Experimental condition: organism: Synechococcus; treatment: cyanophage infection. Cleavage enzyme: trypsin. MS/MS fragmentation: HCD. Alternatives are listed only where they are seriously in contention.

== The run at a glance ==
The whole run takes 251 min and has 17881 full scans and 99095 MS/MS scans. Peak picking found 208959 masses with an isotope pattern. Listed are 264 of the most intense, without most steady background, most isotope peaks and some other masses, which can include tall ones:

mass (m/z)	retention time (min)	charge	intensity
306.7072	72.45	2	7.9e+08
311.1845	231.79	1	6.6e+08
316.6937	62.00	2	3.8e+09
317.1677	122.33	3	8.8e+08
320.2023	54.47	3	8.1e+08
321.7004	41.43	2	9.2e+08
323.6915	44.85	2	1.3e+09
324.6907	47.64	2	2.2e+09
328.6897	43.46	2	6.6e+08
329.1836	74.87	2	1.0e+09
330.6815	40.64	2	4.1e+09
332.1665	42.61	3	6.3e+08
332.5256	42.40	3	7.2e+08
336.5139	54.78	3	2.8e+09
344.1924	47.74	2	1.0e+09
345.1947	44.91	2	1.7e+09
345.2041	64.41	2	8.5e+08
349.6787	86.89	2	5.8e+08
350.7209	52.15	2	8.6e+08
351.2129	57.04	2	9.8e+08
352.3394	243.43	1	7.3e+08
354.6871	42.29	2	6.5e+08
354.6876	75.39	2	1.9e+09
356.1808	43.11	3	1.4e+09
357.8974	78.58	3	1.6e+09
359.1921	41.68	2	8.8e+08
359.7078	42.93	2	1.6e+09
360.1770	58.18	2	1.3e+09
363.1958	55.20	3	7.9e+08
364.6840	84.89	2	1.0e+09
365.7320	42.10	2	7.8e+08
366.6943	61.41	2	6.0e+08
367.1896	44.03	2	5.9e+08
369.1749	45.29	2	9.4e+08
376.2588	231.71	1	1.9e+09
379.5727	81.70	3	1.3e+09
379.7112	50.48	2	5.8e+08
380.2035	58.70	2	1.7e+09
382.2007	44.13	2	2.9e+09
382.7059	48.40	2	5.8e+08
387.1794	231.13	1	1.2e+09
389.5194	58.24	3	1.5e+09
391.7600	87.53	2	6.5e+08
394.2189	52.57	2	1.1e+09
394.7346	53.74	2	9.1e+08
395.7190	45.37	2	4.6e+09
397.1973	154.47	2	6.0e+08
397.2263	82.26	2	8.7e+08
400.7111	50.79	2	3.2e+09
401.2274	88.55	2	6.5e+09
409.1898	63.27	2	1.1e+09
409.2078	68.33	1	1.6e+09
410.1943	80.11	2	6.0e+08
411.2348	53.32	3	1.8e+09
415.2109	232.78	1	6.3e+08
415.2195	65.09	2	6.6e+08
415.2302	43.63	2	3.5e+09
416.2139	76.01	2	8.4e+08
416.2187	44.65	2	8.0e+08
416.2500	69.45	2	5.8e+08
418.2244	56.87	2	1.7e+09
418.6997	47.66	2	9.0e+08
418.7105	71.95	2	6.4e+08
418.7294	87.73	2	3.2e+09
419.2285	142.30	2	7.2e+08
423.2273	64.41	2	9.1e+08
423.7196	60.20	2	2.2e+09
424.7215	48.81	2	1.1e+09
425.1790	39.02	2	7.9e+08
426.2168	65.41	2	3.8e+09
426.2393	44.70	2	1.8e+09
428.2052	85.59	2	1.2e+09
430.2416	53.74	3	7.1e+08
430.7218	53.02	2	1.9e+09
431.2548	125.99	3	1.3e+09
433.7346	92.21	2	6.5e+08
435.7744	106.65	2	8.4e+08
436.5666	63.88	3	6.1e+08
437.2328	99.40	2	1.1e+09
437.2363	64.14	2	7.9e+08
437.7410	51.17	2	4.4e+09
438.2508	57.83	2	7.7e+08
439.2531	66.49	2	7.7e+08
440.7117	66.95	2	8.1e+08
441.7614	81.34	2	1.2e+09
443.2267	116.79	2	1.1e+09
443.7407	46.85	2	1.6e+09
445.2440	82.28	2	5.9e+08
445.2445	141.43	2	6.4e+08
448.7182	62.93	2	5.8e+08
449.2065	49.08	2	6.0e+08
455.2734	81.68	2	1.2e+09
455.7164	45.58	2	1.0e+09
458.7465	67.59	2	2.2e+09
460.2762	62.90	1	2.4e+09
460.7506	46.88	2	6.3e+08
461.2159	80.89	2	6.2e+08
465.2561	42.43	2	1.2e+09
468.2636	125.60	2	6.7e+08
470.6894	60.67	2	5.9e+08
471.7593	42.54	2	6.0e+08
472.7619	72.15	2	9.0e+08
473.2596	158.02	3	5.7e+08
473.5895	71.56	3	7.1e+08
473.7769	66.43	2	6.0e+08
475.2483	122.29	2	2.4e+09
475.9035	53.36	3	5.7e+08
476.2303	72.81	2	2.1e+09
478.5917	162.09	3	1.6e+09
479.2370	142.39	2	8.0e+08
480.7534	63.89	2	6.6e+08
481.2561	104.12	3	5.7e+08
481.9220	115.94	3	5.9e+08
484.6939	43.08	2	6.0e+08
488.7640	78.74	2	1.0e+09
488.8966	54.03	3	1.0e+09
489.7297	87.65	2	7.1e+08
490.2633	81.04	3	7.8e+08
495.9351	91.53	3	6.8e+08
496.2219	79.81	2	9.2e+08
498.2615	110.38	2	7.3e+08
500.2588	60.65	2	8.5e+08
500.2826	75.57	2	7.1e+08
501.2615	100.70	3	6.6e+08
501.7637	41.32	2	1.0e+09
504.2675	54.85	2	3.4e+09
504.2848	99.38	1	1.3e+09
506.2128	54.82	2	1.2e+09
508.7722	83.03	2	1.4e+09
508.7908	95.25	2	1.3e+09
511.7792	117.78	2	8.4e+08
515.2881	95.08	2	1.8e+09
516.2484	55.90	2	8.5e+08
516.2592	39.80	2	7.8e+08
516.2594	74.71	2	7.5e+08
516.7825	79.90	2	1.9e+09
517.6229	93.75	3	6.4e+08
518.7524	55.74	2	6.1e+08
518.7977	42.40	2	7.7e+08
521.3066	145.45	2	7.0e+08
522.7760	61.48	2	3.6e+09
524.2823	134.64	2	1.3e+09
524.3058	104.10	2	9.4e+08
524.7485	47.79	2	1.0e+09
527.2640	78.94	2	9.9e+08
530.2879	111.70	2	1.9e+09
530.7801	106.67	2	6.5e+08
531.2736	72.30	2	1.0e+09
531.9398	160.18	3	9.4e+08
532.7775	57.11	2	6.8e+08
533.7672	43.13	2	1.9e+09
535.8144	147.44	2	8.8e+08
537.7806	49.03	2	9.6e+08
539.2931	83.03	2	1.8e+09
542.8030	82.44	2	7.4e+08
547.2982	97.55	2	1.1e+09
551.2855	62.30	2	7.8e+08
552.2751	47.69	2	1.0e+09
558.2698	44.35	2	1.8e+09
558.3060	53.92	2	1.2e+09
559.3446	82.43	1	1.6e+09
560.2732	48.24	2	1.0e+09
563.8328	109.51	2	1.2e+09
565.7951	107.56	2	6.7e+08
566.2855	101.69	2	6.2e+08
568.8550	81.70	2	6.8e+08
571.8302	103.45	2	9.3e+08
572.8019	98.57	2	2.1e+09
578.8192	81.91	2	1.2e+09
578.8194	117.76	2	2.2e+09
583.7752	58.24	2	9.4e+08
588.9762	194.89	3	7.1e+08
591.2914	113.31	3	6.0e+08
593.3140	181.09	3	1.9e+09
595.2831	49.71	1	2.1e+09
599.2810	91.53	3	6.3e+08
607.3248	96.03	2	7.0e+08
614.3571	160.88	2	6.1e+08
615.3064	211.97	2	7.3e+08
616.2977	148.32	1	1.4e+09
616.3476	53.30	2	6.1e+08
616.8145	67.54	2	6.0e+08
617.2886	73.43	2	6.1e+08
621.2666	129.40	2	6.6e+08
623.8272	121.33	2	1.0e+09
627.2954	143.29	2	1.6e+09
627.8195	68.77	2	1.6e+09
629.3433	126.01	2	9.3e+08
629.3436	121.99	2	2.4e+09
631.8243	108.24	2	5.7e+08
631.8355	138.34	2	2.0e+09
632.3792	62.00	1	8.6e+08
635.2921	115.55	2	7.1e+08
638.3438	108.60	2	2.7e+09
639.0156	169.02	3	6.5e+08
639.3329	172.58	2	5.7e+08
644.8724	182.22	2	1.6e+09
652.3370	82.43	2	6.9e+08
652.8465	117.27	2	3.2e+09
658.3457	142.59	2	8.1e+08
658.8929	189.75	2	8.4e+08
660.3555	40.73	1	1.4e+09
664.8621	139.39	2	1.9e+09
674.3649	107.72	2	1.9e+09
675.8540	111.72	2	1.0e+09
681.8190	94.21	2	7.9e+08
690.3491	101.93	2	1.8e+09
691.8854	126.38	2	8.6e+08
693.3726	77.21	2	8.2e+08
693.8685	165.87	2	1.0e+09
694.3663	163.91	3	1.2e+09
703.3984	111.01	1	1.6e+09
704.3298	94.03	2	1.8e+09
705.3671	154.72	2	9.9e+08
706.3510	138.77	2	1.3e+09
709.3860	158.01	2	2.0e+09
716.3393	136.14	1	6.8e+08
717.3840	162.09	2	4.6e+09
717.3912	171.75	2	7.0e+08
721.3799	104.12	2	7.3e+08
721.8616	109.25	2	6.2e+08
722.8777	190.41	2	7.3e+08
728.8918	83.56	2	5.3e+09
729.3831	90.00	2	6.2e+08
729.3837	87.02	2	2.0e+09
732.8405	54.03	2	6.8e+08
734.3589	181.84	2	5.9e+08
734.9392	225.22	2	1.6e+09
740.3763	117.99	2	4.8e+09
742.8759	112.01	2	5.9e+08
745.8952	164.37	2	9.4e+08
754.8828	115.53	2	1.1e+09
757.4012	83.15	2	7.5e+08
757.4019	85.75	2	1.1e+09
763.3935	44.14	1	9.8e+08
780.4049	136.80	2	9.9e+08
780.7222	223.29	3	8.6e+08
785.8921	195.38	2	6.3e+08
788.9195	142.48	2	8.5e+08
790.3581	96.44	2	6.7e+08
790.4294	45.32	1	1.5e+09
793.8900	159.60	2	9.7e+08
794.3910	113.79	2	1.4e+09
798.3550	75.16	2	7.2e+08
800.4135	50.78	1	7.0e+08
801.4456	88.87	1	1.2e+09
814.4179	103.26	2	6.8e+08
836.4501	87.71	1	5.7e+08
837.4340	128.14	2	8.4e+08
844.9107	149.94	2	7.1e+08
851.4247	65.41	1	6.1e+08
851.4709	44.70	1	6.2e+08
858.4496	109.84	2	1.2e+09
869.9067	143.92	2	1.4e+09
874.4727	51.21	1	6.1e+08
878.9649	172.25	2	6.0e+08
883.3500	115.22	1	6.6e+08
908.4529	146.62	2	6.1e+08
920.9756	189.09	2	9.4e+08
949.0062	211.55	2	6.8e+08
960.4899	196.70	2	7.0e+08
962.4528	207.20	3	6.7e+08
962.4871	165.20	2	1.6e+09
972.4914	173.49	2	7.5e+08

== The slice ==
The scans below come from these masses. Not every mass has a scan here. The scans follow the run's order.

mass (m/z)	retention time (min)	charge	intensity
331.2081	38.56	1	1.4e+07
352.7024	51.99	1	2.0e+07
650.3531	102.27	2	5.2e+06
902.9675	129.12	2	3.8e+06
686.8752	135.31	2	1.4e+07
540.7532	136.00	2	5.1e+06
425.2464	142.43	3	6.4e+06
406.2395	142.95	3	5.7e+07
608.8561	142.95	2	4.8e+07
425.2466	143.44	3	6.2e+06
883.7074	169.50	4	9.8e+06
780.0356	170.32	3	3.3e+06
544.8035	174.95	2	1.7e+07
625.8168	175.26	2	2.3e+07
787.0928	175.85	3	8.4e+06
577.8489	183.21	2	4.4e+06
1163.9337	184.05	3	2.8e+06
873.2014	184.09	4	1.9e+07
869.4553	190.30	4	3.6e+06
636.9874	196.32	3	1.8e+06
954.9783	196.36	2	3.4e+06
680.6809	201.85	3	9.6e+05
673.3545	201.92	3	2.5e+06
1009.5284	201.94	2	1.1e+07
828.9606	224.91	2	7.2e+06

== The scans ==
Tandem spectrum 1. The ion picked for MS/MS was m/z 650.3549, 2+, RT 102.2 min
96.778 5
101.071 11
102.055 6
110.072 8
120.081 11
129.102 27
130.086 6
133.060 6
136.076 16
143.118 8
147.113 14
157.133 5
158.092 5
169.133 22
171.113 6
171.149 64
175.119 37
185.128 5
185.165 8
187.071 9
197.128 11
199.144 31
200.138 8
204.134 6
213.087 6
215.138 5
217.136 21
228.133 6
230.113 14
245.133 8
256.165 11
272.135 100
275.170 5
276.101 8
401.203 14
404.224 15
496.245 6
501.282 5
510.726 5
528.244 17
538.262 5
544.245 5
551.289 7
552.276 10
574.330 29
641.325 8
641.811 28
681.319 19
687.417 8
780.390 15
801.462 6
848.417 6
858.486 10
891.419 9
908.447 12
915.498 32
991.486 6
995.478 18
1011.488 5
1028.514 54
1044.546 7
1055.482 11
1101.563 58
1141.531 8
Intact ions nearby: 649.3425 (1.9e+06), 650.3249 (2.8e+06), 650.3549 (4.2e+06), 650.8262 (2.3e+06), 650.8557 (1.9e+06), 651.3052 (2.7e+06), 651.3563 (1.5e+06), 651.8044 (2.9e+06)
First choice: VVGEGGNLGLTQR
How sure: almost certain
Peaks accounted for: 101.071 (imm Q), 102.055 (imm E), 158.092 (y1-NH3), 171.149 (a2), 175.119 (y1), 199.144 (b2), 256.165 (b3), 404.224 (y3), 551.289 (y11++), 574.330 (y5), 687.417 (y6), 801.462 (y7), 858.486 (y8), 915.498 (y9), 1044.546 (y10), 1101.563 (y11)

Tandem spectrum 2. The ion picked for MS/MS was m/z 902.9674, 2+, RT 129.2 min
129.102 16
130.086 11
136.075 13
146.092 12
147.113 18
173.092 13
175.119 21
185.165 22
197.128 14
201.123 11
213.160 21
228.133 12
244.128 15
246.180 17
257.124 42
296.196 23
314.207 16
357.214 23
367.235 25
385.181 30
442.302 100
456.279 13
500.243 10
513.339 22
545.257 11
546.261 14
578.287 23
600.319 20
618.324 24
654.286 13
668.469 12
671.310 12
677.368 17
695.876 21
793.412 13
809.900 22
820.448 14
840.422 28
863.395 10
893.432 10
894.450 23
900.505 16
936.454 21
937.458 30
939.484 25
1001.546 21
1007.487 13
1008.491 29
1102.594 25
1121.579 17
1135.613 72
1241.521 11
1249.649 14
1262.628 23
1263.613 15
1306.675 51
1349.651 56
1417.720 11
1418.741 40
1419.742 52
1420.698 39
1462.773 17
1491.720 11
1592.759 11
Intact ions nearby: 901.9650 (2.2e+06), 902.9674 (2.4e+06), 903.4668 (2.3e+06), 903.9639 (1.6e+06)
First choice: LVTAASC[Carbamidomethyl]TTNC[Carbamidomethyl]LAPVVK
How sure: almost certain
Peaks accounted for: 129.102 (y1-H2O), 130.086 (y1-NH3), 147.113 (y1), 185.165 (a2), 213.160 (b2), 244.128 (int(TAA)), 246.180 (y2), 296.196 (b3-H2O), 314.207 (b3), 367.235 (b4-H2O), 442.302 (y4), 456.279 (b5), 513.339 (y5), 894.450 (parent-NH3++), 900.505 (y8), 1001.546 (y9), 1102.594 (y10), 1262.628 (y11), 1349.651 (y12), 1420.698 (y13), 1491.720 (y14), 1592.759 (y15)
Probable second peptide in the scan: SGAQGVGNPVVYVGSTTGR, 2+, precursor 903.46. Ions: 175.119 (y1), 500.243 (b6), 578.287 (y6), 671.310 (b8), 840.422 (y8), 939.484 (y9), 1135.613 (y11), 1249.649 (y12), 1306.675 (y13)

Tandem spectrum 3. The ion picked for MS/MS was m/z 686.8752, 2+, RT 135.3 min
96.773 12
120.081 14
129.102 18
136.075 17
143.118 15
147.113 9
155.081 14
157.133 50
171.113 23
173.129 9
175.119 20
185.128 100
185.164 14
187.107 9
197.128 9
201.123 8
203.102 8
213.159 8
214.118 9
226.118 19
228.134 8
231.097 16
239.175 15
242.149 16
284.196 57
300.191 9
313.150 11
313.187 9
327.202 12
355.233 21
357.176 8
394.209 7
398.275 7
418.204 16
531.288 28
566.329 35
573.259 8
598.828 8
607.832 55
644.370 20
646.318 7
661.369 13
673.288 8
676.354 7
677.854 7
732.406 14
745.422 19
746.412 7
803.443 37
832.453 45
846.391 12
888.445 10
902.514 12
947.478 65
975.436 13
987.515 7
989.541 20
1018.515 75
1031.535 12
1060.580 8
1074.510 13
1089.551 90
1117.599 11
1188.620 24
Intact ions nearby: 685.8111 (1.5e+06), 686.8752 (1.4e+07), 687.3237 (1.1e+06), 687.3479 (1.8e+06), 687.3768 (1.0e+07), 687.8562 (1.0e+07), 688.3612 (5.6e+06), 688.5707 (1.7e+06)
First choice: ALVAADSTILNER
How sure: almost certain
Peaks accounted for: 143.118 (int(VA-CO)), 157.133 (a2), 171.113 (int(VA)), 175.119 (y1), 185.128 (b2), 185.164 (int(LV-CO)), 213.159 (int(LV)), 228.134 (int(LN)), 242.149 (int(VAA)), 284.196 (b3), 355.233 (b4), 357.176 (int(LNE)), 418.204 (y3), 531.288 (y4), 644.370 (y5), 745.422 (y6), 832.453 (y7), 947.478 (y8), 1018.515 (y9), 1089.551 (y10), 1188.620 (y11)

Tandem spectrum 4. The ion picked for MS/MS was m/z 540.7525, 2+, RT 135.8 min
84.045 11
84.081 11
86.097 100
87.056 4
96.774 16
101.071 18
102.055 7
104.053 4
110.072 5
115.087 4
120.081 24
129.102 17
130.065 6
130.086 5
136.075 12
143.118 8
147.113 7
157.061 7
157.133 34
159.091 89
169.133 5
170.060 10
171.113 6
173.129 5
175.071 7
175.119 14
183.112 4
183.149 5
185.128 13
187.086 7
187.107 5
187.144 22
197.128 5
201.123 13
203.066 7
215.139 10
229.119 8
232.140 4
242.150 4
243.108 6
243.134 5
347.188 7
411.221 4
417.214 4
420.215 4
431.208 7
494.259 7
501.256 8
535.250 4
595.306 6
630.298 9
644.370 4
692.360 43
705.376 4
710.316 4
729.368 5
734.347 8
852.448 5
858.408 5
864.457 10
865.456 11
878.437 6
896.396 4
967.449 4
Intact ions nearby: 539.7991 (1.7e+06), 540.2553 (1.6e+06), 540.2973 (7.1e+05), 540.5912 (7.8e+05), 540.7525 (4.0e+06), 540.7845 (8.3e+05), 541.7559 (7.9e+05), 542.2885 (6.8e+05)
First choice: SDWPTFAEK
How sure: almost certain
Peaks accounted for: 84.045 (imm E-H2O), 84.081 (imm K-NH3), 102.055 (imm E), 120.081 (imm F), 129.102 (y1-H2O), 130.086 (y1-NH3), 147.113 (y1), 159.091 (imm W), 175.071 (a2), 203.066 (b2), 347.188 (y3), 417.214 (int(PTFA)), 431.208 (y7-NH3++), 494.259 (y4), 595.306 (y5), 692.360 (y6), 878.437 (y7)

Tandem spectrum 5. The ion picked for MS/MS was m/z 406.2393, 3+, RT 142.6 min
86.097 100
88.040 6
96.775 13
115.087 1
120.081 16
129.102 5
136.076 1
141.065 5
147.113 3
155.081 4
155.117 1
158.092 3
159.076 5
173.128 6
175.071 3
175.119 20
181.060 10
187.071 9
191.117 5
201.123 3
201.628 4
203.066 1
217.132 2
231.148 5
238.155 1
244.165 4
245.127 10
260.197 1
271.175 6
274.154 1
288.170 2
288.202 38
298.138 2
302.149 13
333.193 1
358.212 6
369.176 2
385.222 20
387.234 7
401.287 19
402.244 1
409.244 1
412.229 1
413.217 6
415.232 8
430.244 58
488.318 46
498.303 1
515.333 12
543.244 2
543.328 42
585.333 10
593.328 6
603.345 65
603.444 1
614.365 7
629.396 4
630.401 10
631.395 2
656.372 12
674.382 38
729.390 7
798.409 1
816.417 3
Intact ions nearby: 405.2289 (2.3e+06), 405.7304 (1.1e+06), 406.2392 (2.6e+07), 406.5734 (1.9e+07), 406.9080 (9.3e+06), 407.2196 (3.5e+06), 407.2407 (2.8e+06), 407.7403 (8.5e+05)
First choice: KGPFIADSLLR
How sure: almost certain
Peaks accounted for: 86.097 (imm L/I), 88.040 (imm D), 120.081 (imm F), 155.081 (int(GP)), 158.092 (y1-NH3), 159.076 (int(AD-CO)), 173.128 (int(SL-CO)), 175.071 (int(DS-CO)), 175.119 (y1), 187.071 (int(AD)), 201.123 (int(SL)), 203.066 (int(DS)), 217.132 (int(PF-CO)), 245.127 (int(PF)), 271.175 (y2-NH3), 288.202 (y2), 302.149 (int(GPF)), 358.212 (int(PFI)), 401.287 (y3), 412.229 (b4-H2O), 413.217 (b4-NH3), 415.232 (int(GPFI)), 430.244 (b4), 488.318 (y4), 515.333 (a5), 543.328 (b5), 585.333 (y5-H2O), 603.345 (y5), 614.365 (b6), 656.372 (y6-H2O), 674.382 (y6), 729.390 (b7), 798.409 (b8-H2O), 816.417 (b8)

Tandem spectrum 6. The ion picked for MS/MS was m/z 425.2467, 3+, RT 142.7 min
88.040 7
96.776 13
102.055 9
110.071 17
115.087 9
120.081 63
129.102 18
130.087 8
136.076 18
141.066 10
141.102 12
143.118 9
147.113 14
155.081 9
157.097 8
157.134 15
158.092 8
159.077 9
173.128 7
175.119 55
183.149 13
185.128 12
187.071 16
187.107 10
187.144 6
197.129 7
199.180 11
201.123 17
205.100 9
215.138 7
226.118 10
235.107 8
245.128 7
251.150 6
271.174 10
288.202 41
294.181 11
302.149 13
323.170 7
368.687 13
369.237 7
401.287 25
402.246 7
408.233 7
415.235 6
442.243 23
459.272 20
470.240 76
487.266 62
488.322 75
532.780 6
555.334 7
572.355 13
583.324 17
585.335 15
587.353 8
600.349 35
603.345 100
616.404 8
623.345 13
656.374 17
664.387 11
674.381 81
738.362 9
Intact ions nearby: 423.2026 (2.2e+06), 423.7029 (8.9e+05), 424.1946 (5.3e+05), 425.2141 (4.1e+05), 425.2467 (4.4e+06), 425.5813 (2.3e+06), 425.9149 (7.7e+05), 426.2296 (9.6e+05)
Compared with scan 5, this peptide measures about 57.02 Da heavier. Recurring here: scan 5's y1, y2, y3, y4, y5 and y6. Moved by the same mass: scan 5's b4 to 487.266, b5 to 600.349.
First choice: [Carbamidomethyl]-KGPFIADSLLR
How sure: more likely than not
Peaks accounted for: 88.040 (imm D), 120.081 (imm F), 155.081 (int(GP)), 157.134 (int(IA-CO)), 158.092 (y1-NH3), 159.077 (int(AD-CO)), 173.128 (int(SL-CO)), 175.119 (y1), 185.128 (int(IA)), 187.071 (int(AD)), 201.123 (int(SL)), 226.118 (b2-NH3), 245.128 (int(PF)), 271.174 (y2-NH3), 288.202 (y2), 302.149 (int(GPF)), 323.170 (b3-NH3), 401.287 (y3), 415.235 (int(GPFI)), 459.272 (a4), 470.240 (b4-NH3), 487.266 (b4), 488.322 (y4), 572.355 (a5), 583.324 (b5-NH3), 585.335 (y5-H2O), 600.349 (b5), 603.345 (y5), 656.374 (y6-H2O), 674.381 (y6)

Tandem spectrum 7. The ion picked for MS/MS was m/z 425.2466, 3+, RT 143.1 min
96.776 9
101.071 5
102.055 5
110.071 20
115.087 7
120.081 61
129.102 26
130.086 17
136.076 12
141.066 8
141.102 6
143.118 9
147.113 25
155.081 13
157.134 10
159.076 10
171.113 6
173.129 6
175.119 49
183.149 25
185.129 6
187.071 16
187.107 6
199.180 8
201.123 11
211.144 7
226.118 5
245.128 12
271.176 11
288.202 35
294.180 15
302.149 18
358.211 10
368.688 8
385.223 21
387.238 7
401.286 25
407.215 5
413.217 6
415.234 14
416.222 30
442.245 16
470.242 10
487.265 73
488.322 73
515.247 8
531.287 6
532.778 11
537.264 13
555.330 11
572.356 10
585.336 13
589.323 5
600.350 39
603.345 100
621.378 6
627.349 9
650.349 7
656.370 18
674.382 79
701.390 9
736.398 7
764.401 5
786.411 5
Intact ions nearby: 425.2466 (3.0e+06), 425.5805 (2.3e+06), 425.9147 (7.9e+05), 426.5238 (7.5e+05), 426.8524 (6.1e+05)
Compared with scan 5, this peptide measures about 57.02 Da heavier. Shared peaks include scan 5's y1, y2, y3, y4, y5 and y6. Moved by the same mass: that scan's b4 to 487.265, b5 to 600.350, b7 to 786.411.
First choice: [Carbamidomethyl]-KGPFIADSLLR
How sure: about even
Lower-ranked matches: K[Carbamidomethyl]GPFIADSLLR - less likely
Peaks accounted for (top candidate): 120.081 (imm F), 155.081 (int(GP)), 157.134 (int(IA-CO)), 159.076 (int(AD-CO)), 173.129 (int(SL-CO)), 175.119 (y1), 185.129 (int(IA)), 187.071 (int(AD)), 201.123 (int(SL)), 226.118 (b2-NH3), 245.128 (int(PF)), 271.176 (y2-NH3), 288.202 (y2), 302.149 (int(GPF)), 358.211 (int(PFI)), 401.286 (y3), 415.234 (int(GPFI)), 470.242 (b4-NH3), 487.265 (b4), 488.322 (y4), 572.356 (a5), 585.336 (y5-H2O), 600.350 (b5), 603.345 (y5), 656.370 (y6-H2O), 674.382 (y6), 786.411 (b7)

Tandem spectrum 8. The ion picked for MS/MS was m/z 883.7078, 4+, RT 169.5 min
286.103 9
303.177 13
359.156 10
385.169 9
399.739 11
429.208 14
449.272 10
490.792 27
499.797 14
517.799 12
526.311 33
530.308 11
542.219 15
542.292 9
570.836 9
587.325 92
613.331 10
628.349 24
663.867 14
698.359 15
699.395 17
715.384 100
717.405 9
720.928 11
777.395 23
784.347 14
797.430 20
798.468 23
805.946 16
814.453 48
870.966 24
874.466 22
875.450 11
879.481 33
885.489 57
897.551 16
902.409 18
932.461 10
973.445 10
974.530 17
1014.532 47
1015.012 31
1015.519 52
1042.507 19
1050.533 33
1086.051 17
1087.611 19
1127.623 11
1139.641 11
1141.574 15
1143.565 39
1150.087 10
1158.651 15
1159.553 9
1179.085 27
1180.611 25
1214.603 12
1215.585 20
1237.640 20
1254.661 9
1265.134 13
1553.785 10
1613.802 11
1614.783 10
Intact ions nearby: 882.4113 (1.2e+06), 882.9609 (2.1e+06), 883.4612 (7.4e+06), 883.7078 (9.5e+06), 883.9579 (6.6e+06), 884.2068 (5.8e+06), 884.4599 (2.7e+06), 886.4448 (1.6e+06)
First choice: M[Oxidation]K[Acetyl]SVVTTVVTAADAAGRFPSQNDLEAVQGNIQR
How sure: about even
Lower-ranked matches: [Acetyl]-M[Oxidation]KSVVTTVVTAADAAGRFPSQNDLEAVQGNIQR - about even
Peaks accounted for (top candidate): 303.177 (y2), 359.156 (int(TAAD)), 530.308 (y4), 542.219 (int(PSQND)), 587.325 (y5), 698.359 (y6-NH3), 715.384 (y6), 777.395 (y14-H2O++), 797.430 (y7-NH3), 814.453 (y7), 885.489 (y8), 1014.532 (y9), 1015.012 (y18++), 1015.519 (b20-H2O++), 1050.533 (y19++), 1086.051 (y20++), 1127.623 (y10), 1143.565 (y21++), 1179.085 (y22++), 1214.603 (y23++), 1265.134 (y24++)

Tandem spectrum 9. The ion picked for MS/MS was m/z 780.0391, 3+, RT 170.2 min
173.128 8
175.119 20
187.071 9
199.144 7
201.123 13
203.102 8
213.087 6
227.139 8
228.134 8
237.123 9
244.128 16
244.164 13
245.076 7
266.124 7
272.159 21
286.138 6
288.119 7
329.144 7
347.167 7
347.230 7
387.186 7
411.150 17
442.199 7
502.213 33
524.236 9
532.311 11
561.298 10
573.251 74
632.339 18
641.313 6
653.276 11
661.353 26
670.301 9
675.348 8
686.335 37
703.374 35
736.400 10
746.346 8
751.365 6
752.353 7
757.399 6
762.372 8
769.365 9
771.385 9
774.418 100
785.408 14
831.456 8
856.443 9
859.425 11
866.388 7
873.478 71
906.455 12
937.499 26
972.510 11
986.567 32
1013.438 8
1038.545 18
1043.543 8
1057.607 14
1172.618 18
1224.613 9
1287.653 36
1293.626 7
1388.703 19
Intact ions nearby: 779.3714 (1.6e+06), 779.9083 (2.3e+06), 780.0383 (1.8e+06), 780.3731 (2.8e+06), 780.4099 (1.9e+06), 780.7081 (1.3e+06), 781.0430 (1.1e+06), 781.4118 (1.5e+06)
First choice: QPSDLEVDETGETYLENASLK
How sure: highly likely
Peaks accounted for: 201.123 (y4-NH3++), 347.230 (y3), 411.150 (b4-NH3), 524.236 (b5-NH3), 532.311 (y5), 653.276 (b6-NH3), 661.353 (y6), 670.301 (b6), 751.365 (b7-H2O), 752.353 (b7-NH3), 757.399 (y7-NH3), 769.365 (b7), 866.388 (b8-H2O), 937.499 (y8), 1013.438 (b9), 1038.545 (y9), 1224.613 (y11)

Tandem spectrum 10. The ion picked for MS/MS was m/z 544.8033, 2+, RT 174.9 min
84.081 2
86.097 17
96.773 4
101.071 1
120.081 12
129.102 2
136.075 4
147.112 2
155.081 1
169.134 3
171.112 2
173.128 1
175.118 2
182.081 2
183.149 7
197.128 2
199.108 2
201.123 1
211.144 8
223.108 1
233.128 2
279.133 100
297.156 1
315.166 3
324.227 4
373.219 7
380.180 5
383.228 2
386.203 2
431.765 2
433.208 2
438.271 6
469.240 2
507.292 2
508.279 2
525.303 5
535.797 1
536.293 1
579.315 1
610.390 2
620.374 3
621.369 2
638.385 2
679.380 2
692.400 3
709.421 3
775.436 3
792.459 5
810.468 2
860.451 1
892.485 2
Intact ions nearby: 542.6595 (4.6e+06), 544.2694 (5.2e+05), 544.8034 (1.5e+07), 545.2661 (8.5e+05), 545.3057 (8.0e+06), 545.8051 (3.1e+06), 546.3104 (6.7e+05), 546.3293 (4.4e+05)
First choice: PLLNSLATPY
How sure: almost certain
Peaks accounted for: 86.097 (imm L/I), 136.075 (imm Y), 171.112 (int(TP-CO)), 173.128 (int(SL-CO)), 182.081 (y1), 183.149 (a2), 199.108 (int(TP)), 201.123 (int(SL)), 211.144 (b2), 279.133 (y2), 297.156 (int(LNS-H2O)), 315.166 (int(LNS)), 324.227 (b3), 380.180 (y3), 383.228 (int(LATP)), 386.203 (int(NSLA)), 433.208 (y4-H2O), 438.271 (b4), 507.292 (b5-H2O), 508.279 (b5-NH3), 525.303 (b5), 535.797 (parent-H2O++), 536.293 (parent-NH3++), 610.390 (a6), 620.374 (b6-H2O), 638.385 (b6), 692.400 (b7-NH3), 709.421 (b7), 792.459 (b8-H2O), 810.468 (b8), 860.451 (y8-H2O)

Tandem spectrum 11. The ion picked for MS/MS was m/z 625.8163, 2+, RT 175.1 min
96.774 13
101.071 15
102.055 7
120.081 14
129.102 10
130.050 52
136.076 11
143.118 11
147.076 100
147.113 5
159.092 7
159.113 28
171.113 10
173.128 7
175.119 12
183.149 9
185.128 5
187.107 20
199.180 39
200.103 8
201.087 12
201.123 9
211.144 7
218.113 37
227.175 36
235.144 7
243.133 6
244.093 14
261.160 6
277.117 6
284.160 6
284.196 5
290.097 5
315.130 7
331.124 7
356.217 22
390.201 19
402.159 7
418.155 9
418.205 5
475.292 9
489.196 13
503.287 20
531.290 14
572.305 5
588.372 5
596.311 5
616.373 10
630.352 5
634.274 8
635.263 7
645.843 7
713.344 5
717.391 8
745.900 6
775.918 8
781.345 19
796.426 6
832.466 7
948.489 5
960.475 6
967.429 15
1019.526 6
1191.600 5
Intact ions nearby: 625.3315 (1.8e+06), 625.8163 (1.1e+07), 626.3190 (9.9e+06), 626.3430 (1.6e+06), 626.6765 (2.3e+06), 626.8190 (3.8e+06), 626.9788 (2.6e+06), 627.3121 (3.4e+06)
First choice: LLEFLSSDQAQ
How sure: almost certain
Peaks accounted for: 101.071 (imm Q), 102.055 (imm E), 120.081 (imm F), 130.050 (y1-NH3), 147.076 (y1), 173.128 (int(LS-CO)), 199.180 (a2), 200.103 (y2-H2O), 201.087 (y2-NH3), 201.123 (int(LS)), 218.113 (y2), 227.175 (b2), 243.133 (int(LE)), 244.093 (int(DQ)), 261.160 (int(FL)), 277.117 (int(EF)), 290.097 (int(SSD)), 315.130 (int(DQA)), 331.124 (int(SDQ)), 356.217 (b3), 390.201 (int(LEF)), 402.159 (int(SDQA)), 418.155 (int(SSDQ)), 475.292 (a4), 503.287 (b4), 588.372 (a5), 616.373 (b5), 635.263 (y6)

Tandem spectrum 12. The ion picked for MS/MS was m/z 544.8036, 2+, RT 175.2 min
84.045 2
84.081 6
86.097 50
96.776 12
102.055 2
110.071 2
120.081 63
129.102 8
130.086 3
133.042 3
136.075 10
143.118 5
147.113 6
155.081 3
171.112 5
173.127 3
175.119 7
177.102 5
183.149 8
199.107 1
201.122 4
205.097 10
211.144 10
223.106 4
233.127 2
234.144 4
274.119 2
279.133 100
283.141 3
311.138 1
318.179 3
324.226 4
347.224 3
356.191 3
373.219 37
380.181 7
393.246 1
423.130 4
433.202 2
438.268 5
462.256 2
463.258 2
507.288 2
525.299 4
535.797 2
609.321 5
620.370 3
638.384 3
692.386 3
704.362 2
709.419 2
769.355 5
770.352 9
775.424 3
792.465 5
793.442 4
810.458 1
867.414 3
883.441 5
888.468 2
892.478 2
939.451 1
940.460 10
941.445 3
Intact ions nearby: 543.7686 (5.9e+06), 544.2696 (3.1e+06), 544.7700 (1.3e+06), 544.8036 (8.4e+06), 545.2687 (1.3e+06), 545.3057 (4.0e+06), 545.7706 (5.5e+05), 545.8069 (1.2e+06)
Same precursor as scan 10 and at about the same time. The peaks in common include scan 10's b3, b4, b5, b6, b7, b8, y2 and y3.
First choice: PLLNSLATPY
How sure: almost certain
Peaks accounted for: 86.097 (imm L/I), 136.075 (imm Y), 171.112 (int(TP-CO)), 173.127 (int(SL-CO)), 183.149 (a2), 199.107 (int(TP)), 201.122 (int(SL)), 211.144 (b2), 279.133 (y2), 324.226 (b3), 380.181 (y3), 433.202 (y4-H2O), 438.268 (b4), 507.288 (b5-H2O), 525.299 (b5), 535.797 (parent-H2O++), 620.370 (b6-H2O), 638.384 (b6), 692.386 (b7-NH3), 709.419 (b7), 792.465 (b8-H2O), 793.442 (b8-NH3), 810.458 (b8)

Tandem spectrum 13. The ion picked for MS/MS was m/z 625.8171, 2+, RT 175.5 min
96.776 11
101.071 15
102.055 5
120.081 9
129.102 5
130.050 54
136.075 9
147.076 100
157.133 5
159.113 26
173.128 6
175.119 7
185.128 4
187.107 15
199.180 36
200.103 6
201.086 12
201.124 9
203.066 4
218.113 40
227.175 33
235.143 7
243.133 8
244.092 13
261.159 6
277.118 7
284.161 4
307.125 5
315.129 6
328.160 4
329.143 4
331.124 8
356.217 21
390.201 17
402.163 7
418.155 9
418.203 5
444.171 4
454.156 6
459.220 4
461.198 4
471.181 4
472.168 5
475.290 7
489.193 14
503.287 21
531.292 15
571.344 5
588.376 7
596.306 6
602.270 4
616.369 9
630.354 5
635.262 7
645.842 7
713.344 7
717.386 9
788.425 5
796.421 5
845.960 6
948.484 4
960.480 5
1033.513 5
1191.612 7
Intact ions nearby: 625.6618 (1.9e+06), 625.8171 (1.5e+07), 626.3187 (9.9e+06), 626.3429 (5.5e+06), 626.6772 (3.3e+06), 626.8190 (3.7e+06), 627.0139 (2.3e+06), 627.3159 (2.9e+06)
The same precursor as scan 11 and at about the same time. The peaks in common include scan 11's b2, b3, b4, b5, y1, y2 and y6.
First choice: LLEFLSSDQAQ
How sure: almost certain
Peaks accounted for: 101.071 (imm Q), 102.055 (imm E), 120.081 (imm F), 130.050 (y1-NH3), 147.076 (y1), 173.128 (int(LS-CO)), 199.180 (a2), 200.103 (y2-H2O), 201.086 (y2-NH3), 201.124 (int(LS)), 203.066 (int(SD)), 218.113 (y2), 227.175 (b2), 243.133 (int(LE)), 244.092 (int(DQ)), 261.159 (int(FL)), 277.118 (int(EF)), 315.129 (int(DQA)), 328.160 (y3-H2O), 329.143 (y3-NH3), 331.124 (int(SDQ)), 356.217 (b3), 390.201 (int(LEF)), 402.163 (int(SDQA)), 418.155 (int(SSDQ)), 444.171 (y4-NH3), 461.198 (y4), 475.290 (a4), 503.287 (b4), 588.376 (a5), 616.369 (b5), 635.262 (y6), 1033.513 (b9)

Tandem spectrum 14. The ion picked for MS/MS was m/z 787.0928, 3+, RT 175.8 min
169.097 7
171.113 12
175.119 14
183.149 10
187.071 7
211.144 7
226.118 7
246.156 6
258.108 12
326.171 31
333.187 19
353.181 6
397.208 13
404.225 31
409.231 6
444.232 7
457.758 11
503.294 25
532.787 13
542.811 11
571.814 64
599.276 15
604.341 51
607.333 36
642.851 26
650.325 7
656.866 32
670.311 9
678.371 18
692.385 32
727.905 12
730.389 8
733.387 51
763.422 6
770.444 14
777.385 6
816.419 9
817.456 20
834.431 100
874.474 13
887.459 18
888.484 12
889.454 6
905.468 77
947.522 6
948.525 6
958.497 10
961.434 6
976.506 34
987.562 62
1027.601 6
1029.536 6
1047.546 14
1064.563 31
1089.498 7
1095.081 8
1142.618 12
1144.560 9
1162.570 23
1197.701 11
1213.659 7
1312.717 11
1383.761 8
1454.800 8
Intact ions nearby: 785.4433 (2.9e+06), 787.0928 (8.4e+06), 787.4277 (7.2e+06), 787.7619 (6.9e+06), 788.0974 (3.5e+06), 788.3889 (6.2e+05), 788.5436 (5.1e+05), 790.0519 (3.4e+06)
First choice: VAPALLHGDLPIDAAATETVASAR
How sure: almost certain
Peaks accounted for: 169.097 (int(AP)), 171.113 (b2), 175.119 (y1), 183.149 (int(LP-CO)), 187.071 (int(DA)), 211.144 (int(LP)), 246.156 (y2), 258.108 (int(DAA)), 326.171 (int(DLP)), 333.187 (y3), 397.208 (int(PIDA)), 404.225 (y4), 444.232 (y9-H2O++), 503.294 (y5), 542.811 (b11++), 604.341 (y6), 656.866 (b13++), 692.385 (b14++), 727.905 (b15++), 730.389 (y22+++), 733.387 (y7), 763.422 (b16++), 816.419 (y8-H2O), 834.431 (y8), 874.474 (b9), 887.459 (y9-H2O), 905.468 (y9), 958.497 (y10-H2O), 976.506 (y10), 987.562 (b10), 1029.536 (y11-H2O), 1047.546 (y11), 1095.081 (y22++), 1144.560 (y12-H2O), 1162.570 (y12), 1197.701 (b12), 1312.717 (b13), 1383.761 (b14), 1454.800 (b15)

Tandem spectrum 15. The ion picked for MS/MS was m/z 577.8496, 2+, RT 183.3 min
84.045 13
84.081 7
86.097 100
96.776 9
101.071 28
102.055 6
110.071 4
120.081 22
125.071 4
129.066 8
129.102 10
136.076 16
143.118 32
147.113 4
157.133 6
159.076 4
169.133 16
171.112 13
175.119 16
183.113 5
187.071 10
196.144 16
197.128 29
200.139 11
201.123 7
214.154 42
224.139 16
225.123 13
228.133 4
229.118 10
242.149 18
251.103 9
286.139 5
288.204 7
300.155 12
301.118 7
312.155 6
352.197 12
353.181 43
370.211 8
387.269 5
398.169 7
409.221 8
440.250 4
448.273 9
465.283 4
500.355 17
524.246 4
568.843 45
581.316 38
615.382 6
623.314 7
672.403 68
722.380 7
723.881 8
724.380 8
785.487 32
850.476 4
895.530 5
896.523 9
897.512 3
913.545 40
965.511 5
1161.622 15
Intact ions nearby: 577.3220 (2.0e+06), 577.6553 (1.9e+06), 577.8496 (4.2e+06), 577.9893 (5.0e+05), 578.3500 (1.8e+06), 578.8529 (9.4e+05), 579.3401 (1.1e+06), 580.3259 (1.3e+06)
First choice: QIQIGDLVLR
How sure: almost certain
Peaks accounted for: 84.045 (imm Q-NH3), 86.097 (imm L/I), 101.071 (a1), 175.119 (y1), 201.123 (int(DL-CO)), 214.154 (a2), 224.139 (b2-H2O), 225.123 (b2-NH3), 229.118 (int(DL)), 242.149 (b2), 286.139 (int(IGD)), 288.204 (y2), 352.197 (b3-H2O), 353.181 (b3-NH3), 370.211 (b3), 387.269 (y3), 448.273 (y8-H2O++), 465.283 (b4-H2O), 500.355 (y4), 568.843 (parent-H2O++), 615.382 (y5), 672.403 (y6), 785.487 (y7), 895.530 (y8-H2O), 896.523 (y8-NH3), 913.545 (y8)
Probable second peptide in the scan: GLIDAVPVDKVVDFSR, 3+, precursor 577.32. Ions: 171.112 (b2), 409.221 (y3), 524.246 (y4), 623.314 (y5), 722.380 (y6), 850.476 (y7), 1161.622 (y10)

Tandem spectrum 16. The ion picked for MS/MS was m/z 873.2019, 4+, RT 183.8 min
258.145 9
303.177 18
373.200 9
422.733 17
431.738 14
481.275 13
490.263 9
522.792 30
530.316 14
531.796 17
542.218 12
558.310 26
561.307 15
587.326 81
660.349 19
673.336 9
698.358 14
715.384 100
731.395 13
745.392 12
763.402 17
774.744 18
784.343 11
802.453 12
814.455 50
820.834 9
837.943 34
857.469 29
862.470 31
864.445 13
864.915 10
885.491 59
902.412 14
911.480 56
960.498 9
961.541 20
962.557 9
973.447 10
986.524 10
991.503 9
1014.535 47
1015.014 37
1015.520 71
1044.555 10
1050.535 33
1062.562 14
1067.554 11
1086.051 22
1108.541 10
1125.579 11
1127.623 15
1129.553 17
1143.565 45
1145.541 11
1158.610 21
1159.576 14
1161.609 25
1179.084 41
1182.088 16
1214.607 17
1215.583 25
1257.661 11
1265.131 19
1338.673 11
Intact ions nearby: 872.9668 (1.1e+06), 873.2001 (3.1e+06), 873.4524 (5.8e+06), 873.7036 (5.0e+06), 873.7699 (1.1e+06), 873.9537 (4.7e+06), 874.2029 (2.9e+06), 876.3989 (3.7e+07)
First choice: M[Oxidation]KSVVTTVVTAADAAGRFPSQNDLEAVQGNIQR
How sure: almost certain
Peaks accounted for: 303.177 (y2), 373.200 (b7-H2O++), 422.733 (b8-H2O++), 431.738 (b8++), 481.275 (b9++), 522.792 (b10-H2O++), 531.796 (b10++), 542.218 (int(PSQND)), 558.310 (b11-H2O++), 561.307 (b5), 587.326 (y5), 660.349 (b13++), 698.358 (y6-NH3), 715.384 (y6), 745.392 (b7-H2O), 763.402 (b7), 814.455 (y7), 837.943 (b17++), 862.470 (b8), 885.491 (y8), 911.480 (b18++), 961.541 (b9), 1014.535 (y9), 1015.014 (y18++), 1015.520 (y18++ 13C), 1050.535 (y19++), 1067.554 (b21++), 1086.051 (y20++), 1127.623 (y10), 1143.565 (y21++), 1179.084 (y22++), 1182.088 (b23++), 1214.607 (y23++), 1265.131 (y24++), 1338.673 (b26++)

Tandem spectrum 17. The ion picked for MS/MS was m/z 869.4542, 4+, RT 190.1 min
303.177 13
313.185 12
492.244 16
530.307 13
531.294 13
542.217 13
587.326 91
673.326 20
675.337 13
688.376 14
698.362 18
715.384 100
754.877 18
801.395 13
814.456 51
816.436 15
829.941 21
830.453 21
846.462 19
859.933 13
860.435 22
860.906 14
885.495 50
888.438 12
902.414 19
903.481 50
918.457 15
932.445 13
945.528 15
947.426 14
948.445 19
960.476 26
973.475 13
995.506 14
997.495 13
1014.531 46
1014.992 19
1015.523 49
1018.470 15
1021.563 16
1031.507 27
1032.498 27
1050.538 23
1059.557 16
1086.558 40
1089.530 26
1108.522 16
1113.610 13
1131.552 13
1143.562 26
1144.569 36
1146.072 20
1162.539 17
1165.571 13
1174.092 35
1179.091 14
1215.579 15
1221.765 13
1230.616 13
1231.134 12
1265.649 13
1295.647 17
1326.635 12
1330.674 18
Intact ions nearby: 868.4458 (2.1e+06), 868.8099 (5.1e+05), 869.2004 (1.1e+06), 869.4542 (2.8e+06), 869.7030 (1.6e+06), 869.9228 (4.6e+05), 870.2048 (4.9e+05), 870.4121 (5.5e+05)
First choice: MKSVVTTVVTAADAAGRFPSQNDLEAVQGNIQR picked at isotope +1
How sure: almost certain
Peaks accounted for: 303.177 (y2), 530.307 (y4), 542.217 (int(PSQND)), 587.326 (y5), 698.362 (y6-NH3), 715.384 (y6), 814.456 (y7), 829.941 (b17++), 846.462 (b8), 885.495 (y8), 903.481 (b18++), 945.528 (b9), 995.506 (b20++), 997.495 (y9-NH3), 1014.531 (y9), 1050.538 (y19++), 1059.557 (b21++), 1143.562 (y21++), 1165.571 (b23-NH3++), 1174.092 (b23++), 1179.091 (y22++), 1230.616 (b24++), 1330.674 (b26++)

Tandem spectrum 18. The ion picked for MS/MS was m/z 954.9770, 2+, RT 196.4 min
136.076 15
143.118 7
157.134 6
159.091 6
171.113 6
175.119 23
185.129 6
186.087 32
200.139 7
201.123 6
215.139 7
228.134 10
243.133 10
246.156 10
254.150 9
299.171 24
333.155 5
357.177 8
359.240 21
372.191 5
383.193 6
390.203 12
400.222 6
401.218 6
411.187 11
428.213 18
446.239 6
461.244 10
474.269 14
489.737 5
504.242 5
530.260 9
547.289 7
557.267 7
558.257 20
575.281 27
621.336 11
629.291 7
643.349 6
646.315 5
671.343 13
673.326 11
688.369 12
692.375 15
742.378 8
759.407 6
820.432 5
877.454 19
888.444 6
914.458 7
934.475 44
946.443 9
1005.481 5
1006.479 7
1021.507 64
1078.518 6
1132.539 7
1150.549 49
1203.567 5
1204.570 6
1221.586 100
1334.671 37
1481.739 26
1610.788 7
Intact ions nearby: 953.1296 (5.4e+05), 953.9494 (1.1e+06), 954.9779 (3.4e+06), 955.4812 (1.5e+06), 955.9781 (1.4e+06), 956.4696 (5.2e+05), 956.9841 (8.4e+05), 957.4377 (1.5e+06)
First choice: ANLEFIAESGGQAFDLAR
How sure: almost certain
Peaks accounted for: 157.134 (int(IA-CO)), 175.119 (y1), 185.129 (int(IA)), 186.087 (b2), 200.139 (int(NL-CO)), 215.139 (int(LE-CO)), 228.134 (int(NL)), 243.133 (int(LE)), 246.156 (y2), 299.171 (b3), 357.177 (int(NLE)), 359.240 (y3), 372.191 (int(LEF-H2O)), 390.203 (int(LEF)), 400.222 (a4), 411.187 (b4-NH3), 428.213 (b4), 474.269 (y4), 504.242 (int(NLEF)), 547.289 (a5), 557.267 (b5-H2O), 558.257 (b5-NH3), 575.281 (b5), 621.336 (y5), 671.343 (b6-NH3), 688.369 (b6), 692.375 (y6), 742.378 (b7-NH3), 759.407 (b7), 820.432 (y7), 877.454 (y8), 888.444 (b8), 934.475 (y9), 1021.507 (y10), 1132.539 (y11-H2O), 1150.549 (y11), 1203.567 (y12-H2O), 1204.570 (y12-NH3), 1221.586 (y12), 1334.671 (y13), 1481.739 (y14), 1610.788 (y15)

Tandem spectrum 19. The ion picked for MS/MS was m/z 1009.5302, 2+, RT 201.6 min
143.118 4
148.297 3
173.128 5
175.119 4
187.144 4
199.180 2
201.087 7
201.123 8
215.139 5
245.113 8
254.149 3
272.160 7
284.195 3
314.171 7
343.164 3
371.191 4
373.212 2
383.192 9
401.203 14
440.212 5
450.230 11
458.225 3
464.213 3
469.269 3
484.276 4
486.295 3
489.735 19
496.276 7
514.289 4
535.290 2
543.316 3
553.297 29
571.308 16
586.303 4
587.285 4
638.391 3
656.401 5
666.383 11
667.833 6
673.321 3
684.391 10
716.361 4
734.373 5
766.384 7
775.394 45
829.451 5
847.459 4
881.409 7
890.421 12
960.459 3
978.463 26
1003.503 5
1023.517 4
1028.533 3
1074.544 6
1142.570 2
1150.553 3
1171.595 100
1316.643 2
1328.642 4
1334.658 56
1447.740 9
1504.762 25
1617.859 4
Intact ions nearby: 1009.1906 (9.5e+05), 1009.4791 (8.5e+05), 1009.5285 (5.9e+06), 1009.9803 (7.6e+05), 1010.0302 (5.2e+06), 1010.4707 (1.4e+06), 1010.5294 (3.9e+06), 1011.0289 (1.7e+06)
First choice: SIAELGIYPAIDPLDSTSR
How sure: almost certain
Peaks accounted for: 173.128 (a2), 175.119 (y1), 201.087 (int(AE)), 201.123 (b2), 254.149 (b3-H2O), 272.160 (b3), 284.195 (int(LGI)), 314.171 (int(IAE)), 371.191 (int(AELG)), 383.192 (b4-H2O), 401.203 (b4), 450.230 (y4), 486.295 (a5), 496.276 (b5-H2O), 514.289 (b5), 543.316 (a6), 553.297 (b6-H2O), 571.308 (b6), 586.303 (y11++), 656.401 (a7), 666.383 (b7-H2O), 667.833 (y12++), 684.391 (b7), 775.394 (y7), 829.451 (b8-H2O), 847.459 (b8), 890.421 (y8), 1003.503 (y9), 1074.544 (y10), 1171.595 (y11), 1316.643 (y12-H2O), 1334.658 (y12), 1447.740 (y13), 1504.762 (y14), 1617.859 (y15)

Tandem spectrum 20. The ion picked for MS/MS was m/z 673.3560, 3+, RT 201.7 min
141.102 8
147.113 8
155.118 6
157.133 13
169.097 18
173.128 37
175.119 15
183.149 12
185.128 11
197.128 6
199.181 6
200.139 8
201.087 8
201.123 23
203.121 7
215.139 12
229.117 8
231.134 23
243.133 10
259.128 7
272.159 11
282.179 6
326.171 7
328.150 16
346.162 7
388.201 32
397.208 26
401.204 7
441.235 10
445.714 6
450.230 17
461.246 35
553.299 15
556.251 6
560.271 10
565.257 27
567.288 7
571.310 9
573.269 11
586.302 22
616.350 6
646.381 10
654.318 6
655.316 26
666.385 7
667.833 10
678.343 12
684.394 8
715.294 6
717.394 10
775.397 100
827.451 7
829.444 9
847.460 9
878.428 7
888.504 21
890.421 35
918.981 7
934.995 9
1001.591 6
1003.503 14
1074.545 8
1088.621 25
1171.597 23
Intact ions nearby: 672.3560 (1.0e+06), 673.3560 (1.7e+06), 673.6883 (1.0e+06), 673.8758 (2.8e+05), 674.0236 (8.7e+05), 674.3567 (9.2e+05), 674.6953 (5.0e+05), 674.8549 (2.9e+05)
Same neutral mass as scan 19, at another charge and at about the same time. The peaks in common include scan 19's y4, y7, y8, y9, y10, y11, y11++ and y12++.
First choice: SIAELGIYPAIDPLDSTSR
How sure: almost certain
Peaks accounted for: 141.102 (int(PA-CO)), 157.133 (int(IA-CO)), 169.097 (int(PA)), 173.128 (a2), 175.119 (y1), 185.128 (int(IA)), 201.087 (int(AE)), 201.123 (b2), 215.139 (int(EL-CO)), 229.117 (int(ID)), 243.133 (int(EL)), 272.159 (b3), 282.179 (int(PAI)), 326.171 (int(IDP)), 388.201 (y7++), 397.208 (int(PAID)), 401.204 (b4), 445.714 (y8++), 450.230 (y4), 553.299 (b6-H2O), 565.257 (y5), 571.310 (b6), 586.302 (y11++), 666.385 (b7-H2O), 667.833 (y12++), 678.343 (y6), 684.394 (b7), 775.397 (y7), 829.444 (b8-H2O), 847.460 (b8), 890.421 (y8), 1003.503 (y9), 1074.545 (y10), 1171.597 (y11)

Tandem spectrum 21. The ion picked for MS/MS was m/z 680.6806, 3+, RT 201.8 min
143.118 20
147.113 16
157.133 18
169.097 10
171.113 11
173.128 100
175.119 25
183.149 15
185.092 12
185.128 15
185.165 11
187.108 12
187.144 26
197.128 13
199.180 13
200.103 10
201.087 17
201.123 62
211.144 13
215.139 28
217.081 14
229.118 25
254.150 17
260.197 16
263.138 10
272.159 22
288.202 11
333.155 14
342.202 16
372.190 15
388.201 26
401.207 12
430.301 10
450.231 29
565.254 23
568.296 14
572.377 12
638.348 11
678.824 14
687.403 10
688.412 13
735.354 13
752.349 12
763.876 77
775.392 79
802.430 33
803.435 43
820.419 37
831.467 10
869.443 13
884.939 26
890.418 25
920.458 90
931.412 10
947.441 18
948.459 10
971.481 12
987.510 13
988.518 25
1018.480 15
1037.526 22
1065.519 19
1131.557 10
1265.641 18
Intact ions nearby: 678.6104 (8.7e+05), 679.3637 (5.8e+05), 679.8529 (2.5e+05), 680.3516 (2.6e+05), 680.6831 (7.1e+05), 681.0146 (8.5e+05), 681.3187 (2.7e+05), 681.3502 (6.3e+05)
First choice: none found

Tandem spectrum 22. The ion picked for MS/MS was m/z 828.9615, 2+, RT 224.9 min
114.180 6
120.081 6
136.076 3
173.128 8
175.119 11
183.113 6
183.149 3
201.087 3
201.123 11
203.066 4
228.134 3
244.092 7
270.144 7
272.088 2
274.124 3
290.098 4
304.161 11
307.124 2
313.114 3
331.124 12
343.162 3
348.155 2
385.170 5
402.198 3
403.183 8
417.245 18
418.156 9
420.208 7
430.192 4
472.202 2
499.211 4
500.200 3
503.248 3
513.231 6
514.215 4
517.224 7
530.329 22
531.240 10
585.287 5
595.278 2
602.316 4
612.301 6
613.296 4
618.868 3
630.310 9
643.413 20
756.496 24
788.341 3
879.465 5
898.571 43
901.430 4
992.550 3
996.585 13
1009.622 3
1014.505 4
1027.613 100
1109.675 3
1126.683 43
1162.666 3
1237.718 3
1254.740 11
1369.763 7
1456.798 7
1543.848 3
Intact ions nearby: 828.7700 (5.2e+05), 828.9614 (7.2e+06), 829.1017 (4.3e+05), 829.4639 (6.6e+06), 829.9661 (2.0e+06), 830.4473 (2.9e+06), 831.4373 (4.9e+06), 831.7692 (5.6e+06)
First choice: LSSDQVEAALLLLER
How sure: almost certain
Peaks accounted for: 173.128 (a2), 175.119 (y1), 183.113 (b2-H2O), 201.087 (int(EA)), 201.123 (b2), 203.066 (int(SD)), 228.134 (int(QV)), 244.092 (int(DQ)), 270.144 (b3-H2O), 272.088 (int(SSD-H2O)), 290.098 (int(SSD)), 304.161 (y2), 313.114 (int(SDQ-H2O)), 331.124 (int(SDQ)), 343.162 (int(DQV)), 385.170 (b4-H2O), 403.183 (b4), 417.245 (y3), 418.156 (int(SSDQ)), 430.192 (int(SDQV)), 472.202 (int(DQVE)), 503.248 (a5), 513.231 (b5-H2O), 514.215 (b5-NH3), 530.329 (y4), 531.240 (b5), 602.316 (a6), 612.301 (b6-H2O), 618.868 (y11-H2O++), 630.310 (b6), 643.413 (y5), 756.496 (y6), 898.571 (y8), 901.430 (b9), 1014.505 (b10), 1027.613 (y9), 1126.683 (y10), 1237.718 (y11-NH3), 1254.740 (y11), 1369.763 (y12), 1456.798 (y13)

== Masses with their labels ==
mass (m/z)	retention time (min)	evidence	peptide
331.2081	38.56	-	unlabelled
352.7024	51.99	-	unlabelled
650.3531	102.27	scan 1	VVGEGGNLGLTQR
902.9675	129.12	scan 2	LVTAASC[Carbamidomethyl]TTNC[Carbamidomethyl]LAPVVK
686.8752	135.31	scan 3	ALVAADSTILNER
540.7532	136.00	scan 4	SDWPTFAEK
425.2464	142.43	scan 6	[Carbamidomethyl]-KGPFIADSLLR (uncertain)
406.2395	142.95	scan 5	KGPFIADSLLR
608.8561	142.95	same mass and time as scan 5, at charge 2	KGPFIADSLLR
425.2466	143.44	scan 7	[Carbamidomethyl]-KGPFIADSLLR (uncertain)
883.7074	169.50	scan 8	M[Oxidation]K[Acetyl]SVVTTVVTAADAAGRFPSQNDLEAVQGNIQR (site uncertain)
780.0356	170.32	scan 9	QPSDLEVDETGETYLENASLK
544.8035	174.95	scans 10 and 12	PLLNSLATPY
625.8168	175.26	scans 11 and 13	LLEFLSSDQAQ
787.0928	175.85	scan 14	VAPALLHGDLPIDAAATETVASAR
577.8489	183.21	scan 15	QIQIGDLVLR
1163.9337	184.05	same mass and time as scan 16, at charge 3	M[Oxidation]KSVVTTVVTAADAAGRFPSQNDLEAVQGNIQR
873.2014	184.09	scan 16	M[Oxidation]KSVVTTVVTAADAAGRFPSQNDLEAVQGNIQR
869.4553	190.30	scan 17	MKSVVTTVVTAADAAGRFPSQNDLEAVQGNIQR picked at isotope +1
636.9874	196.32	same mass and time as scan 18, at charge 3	ANLEFIAESGGQAFDLAR
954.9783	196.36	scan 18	ANLEFIAESGGQAFDLAR
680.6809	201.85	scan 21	unlabelled
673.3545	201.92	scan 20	SIAELGIYPAIDPLDSTSR
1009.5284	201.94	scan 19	SIAELGIYPAIDPLDSTSR
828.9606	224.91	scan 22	LSSDQVEAALLLLER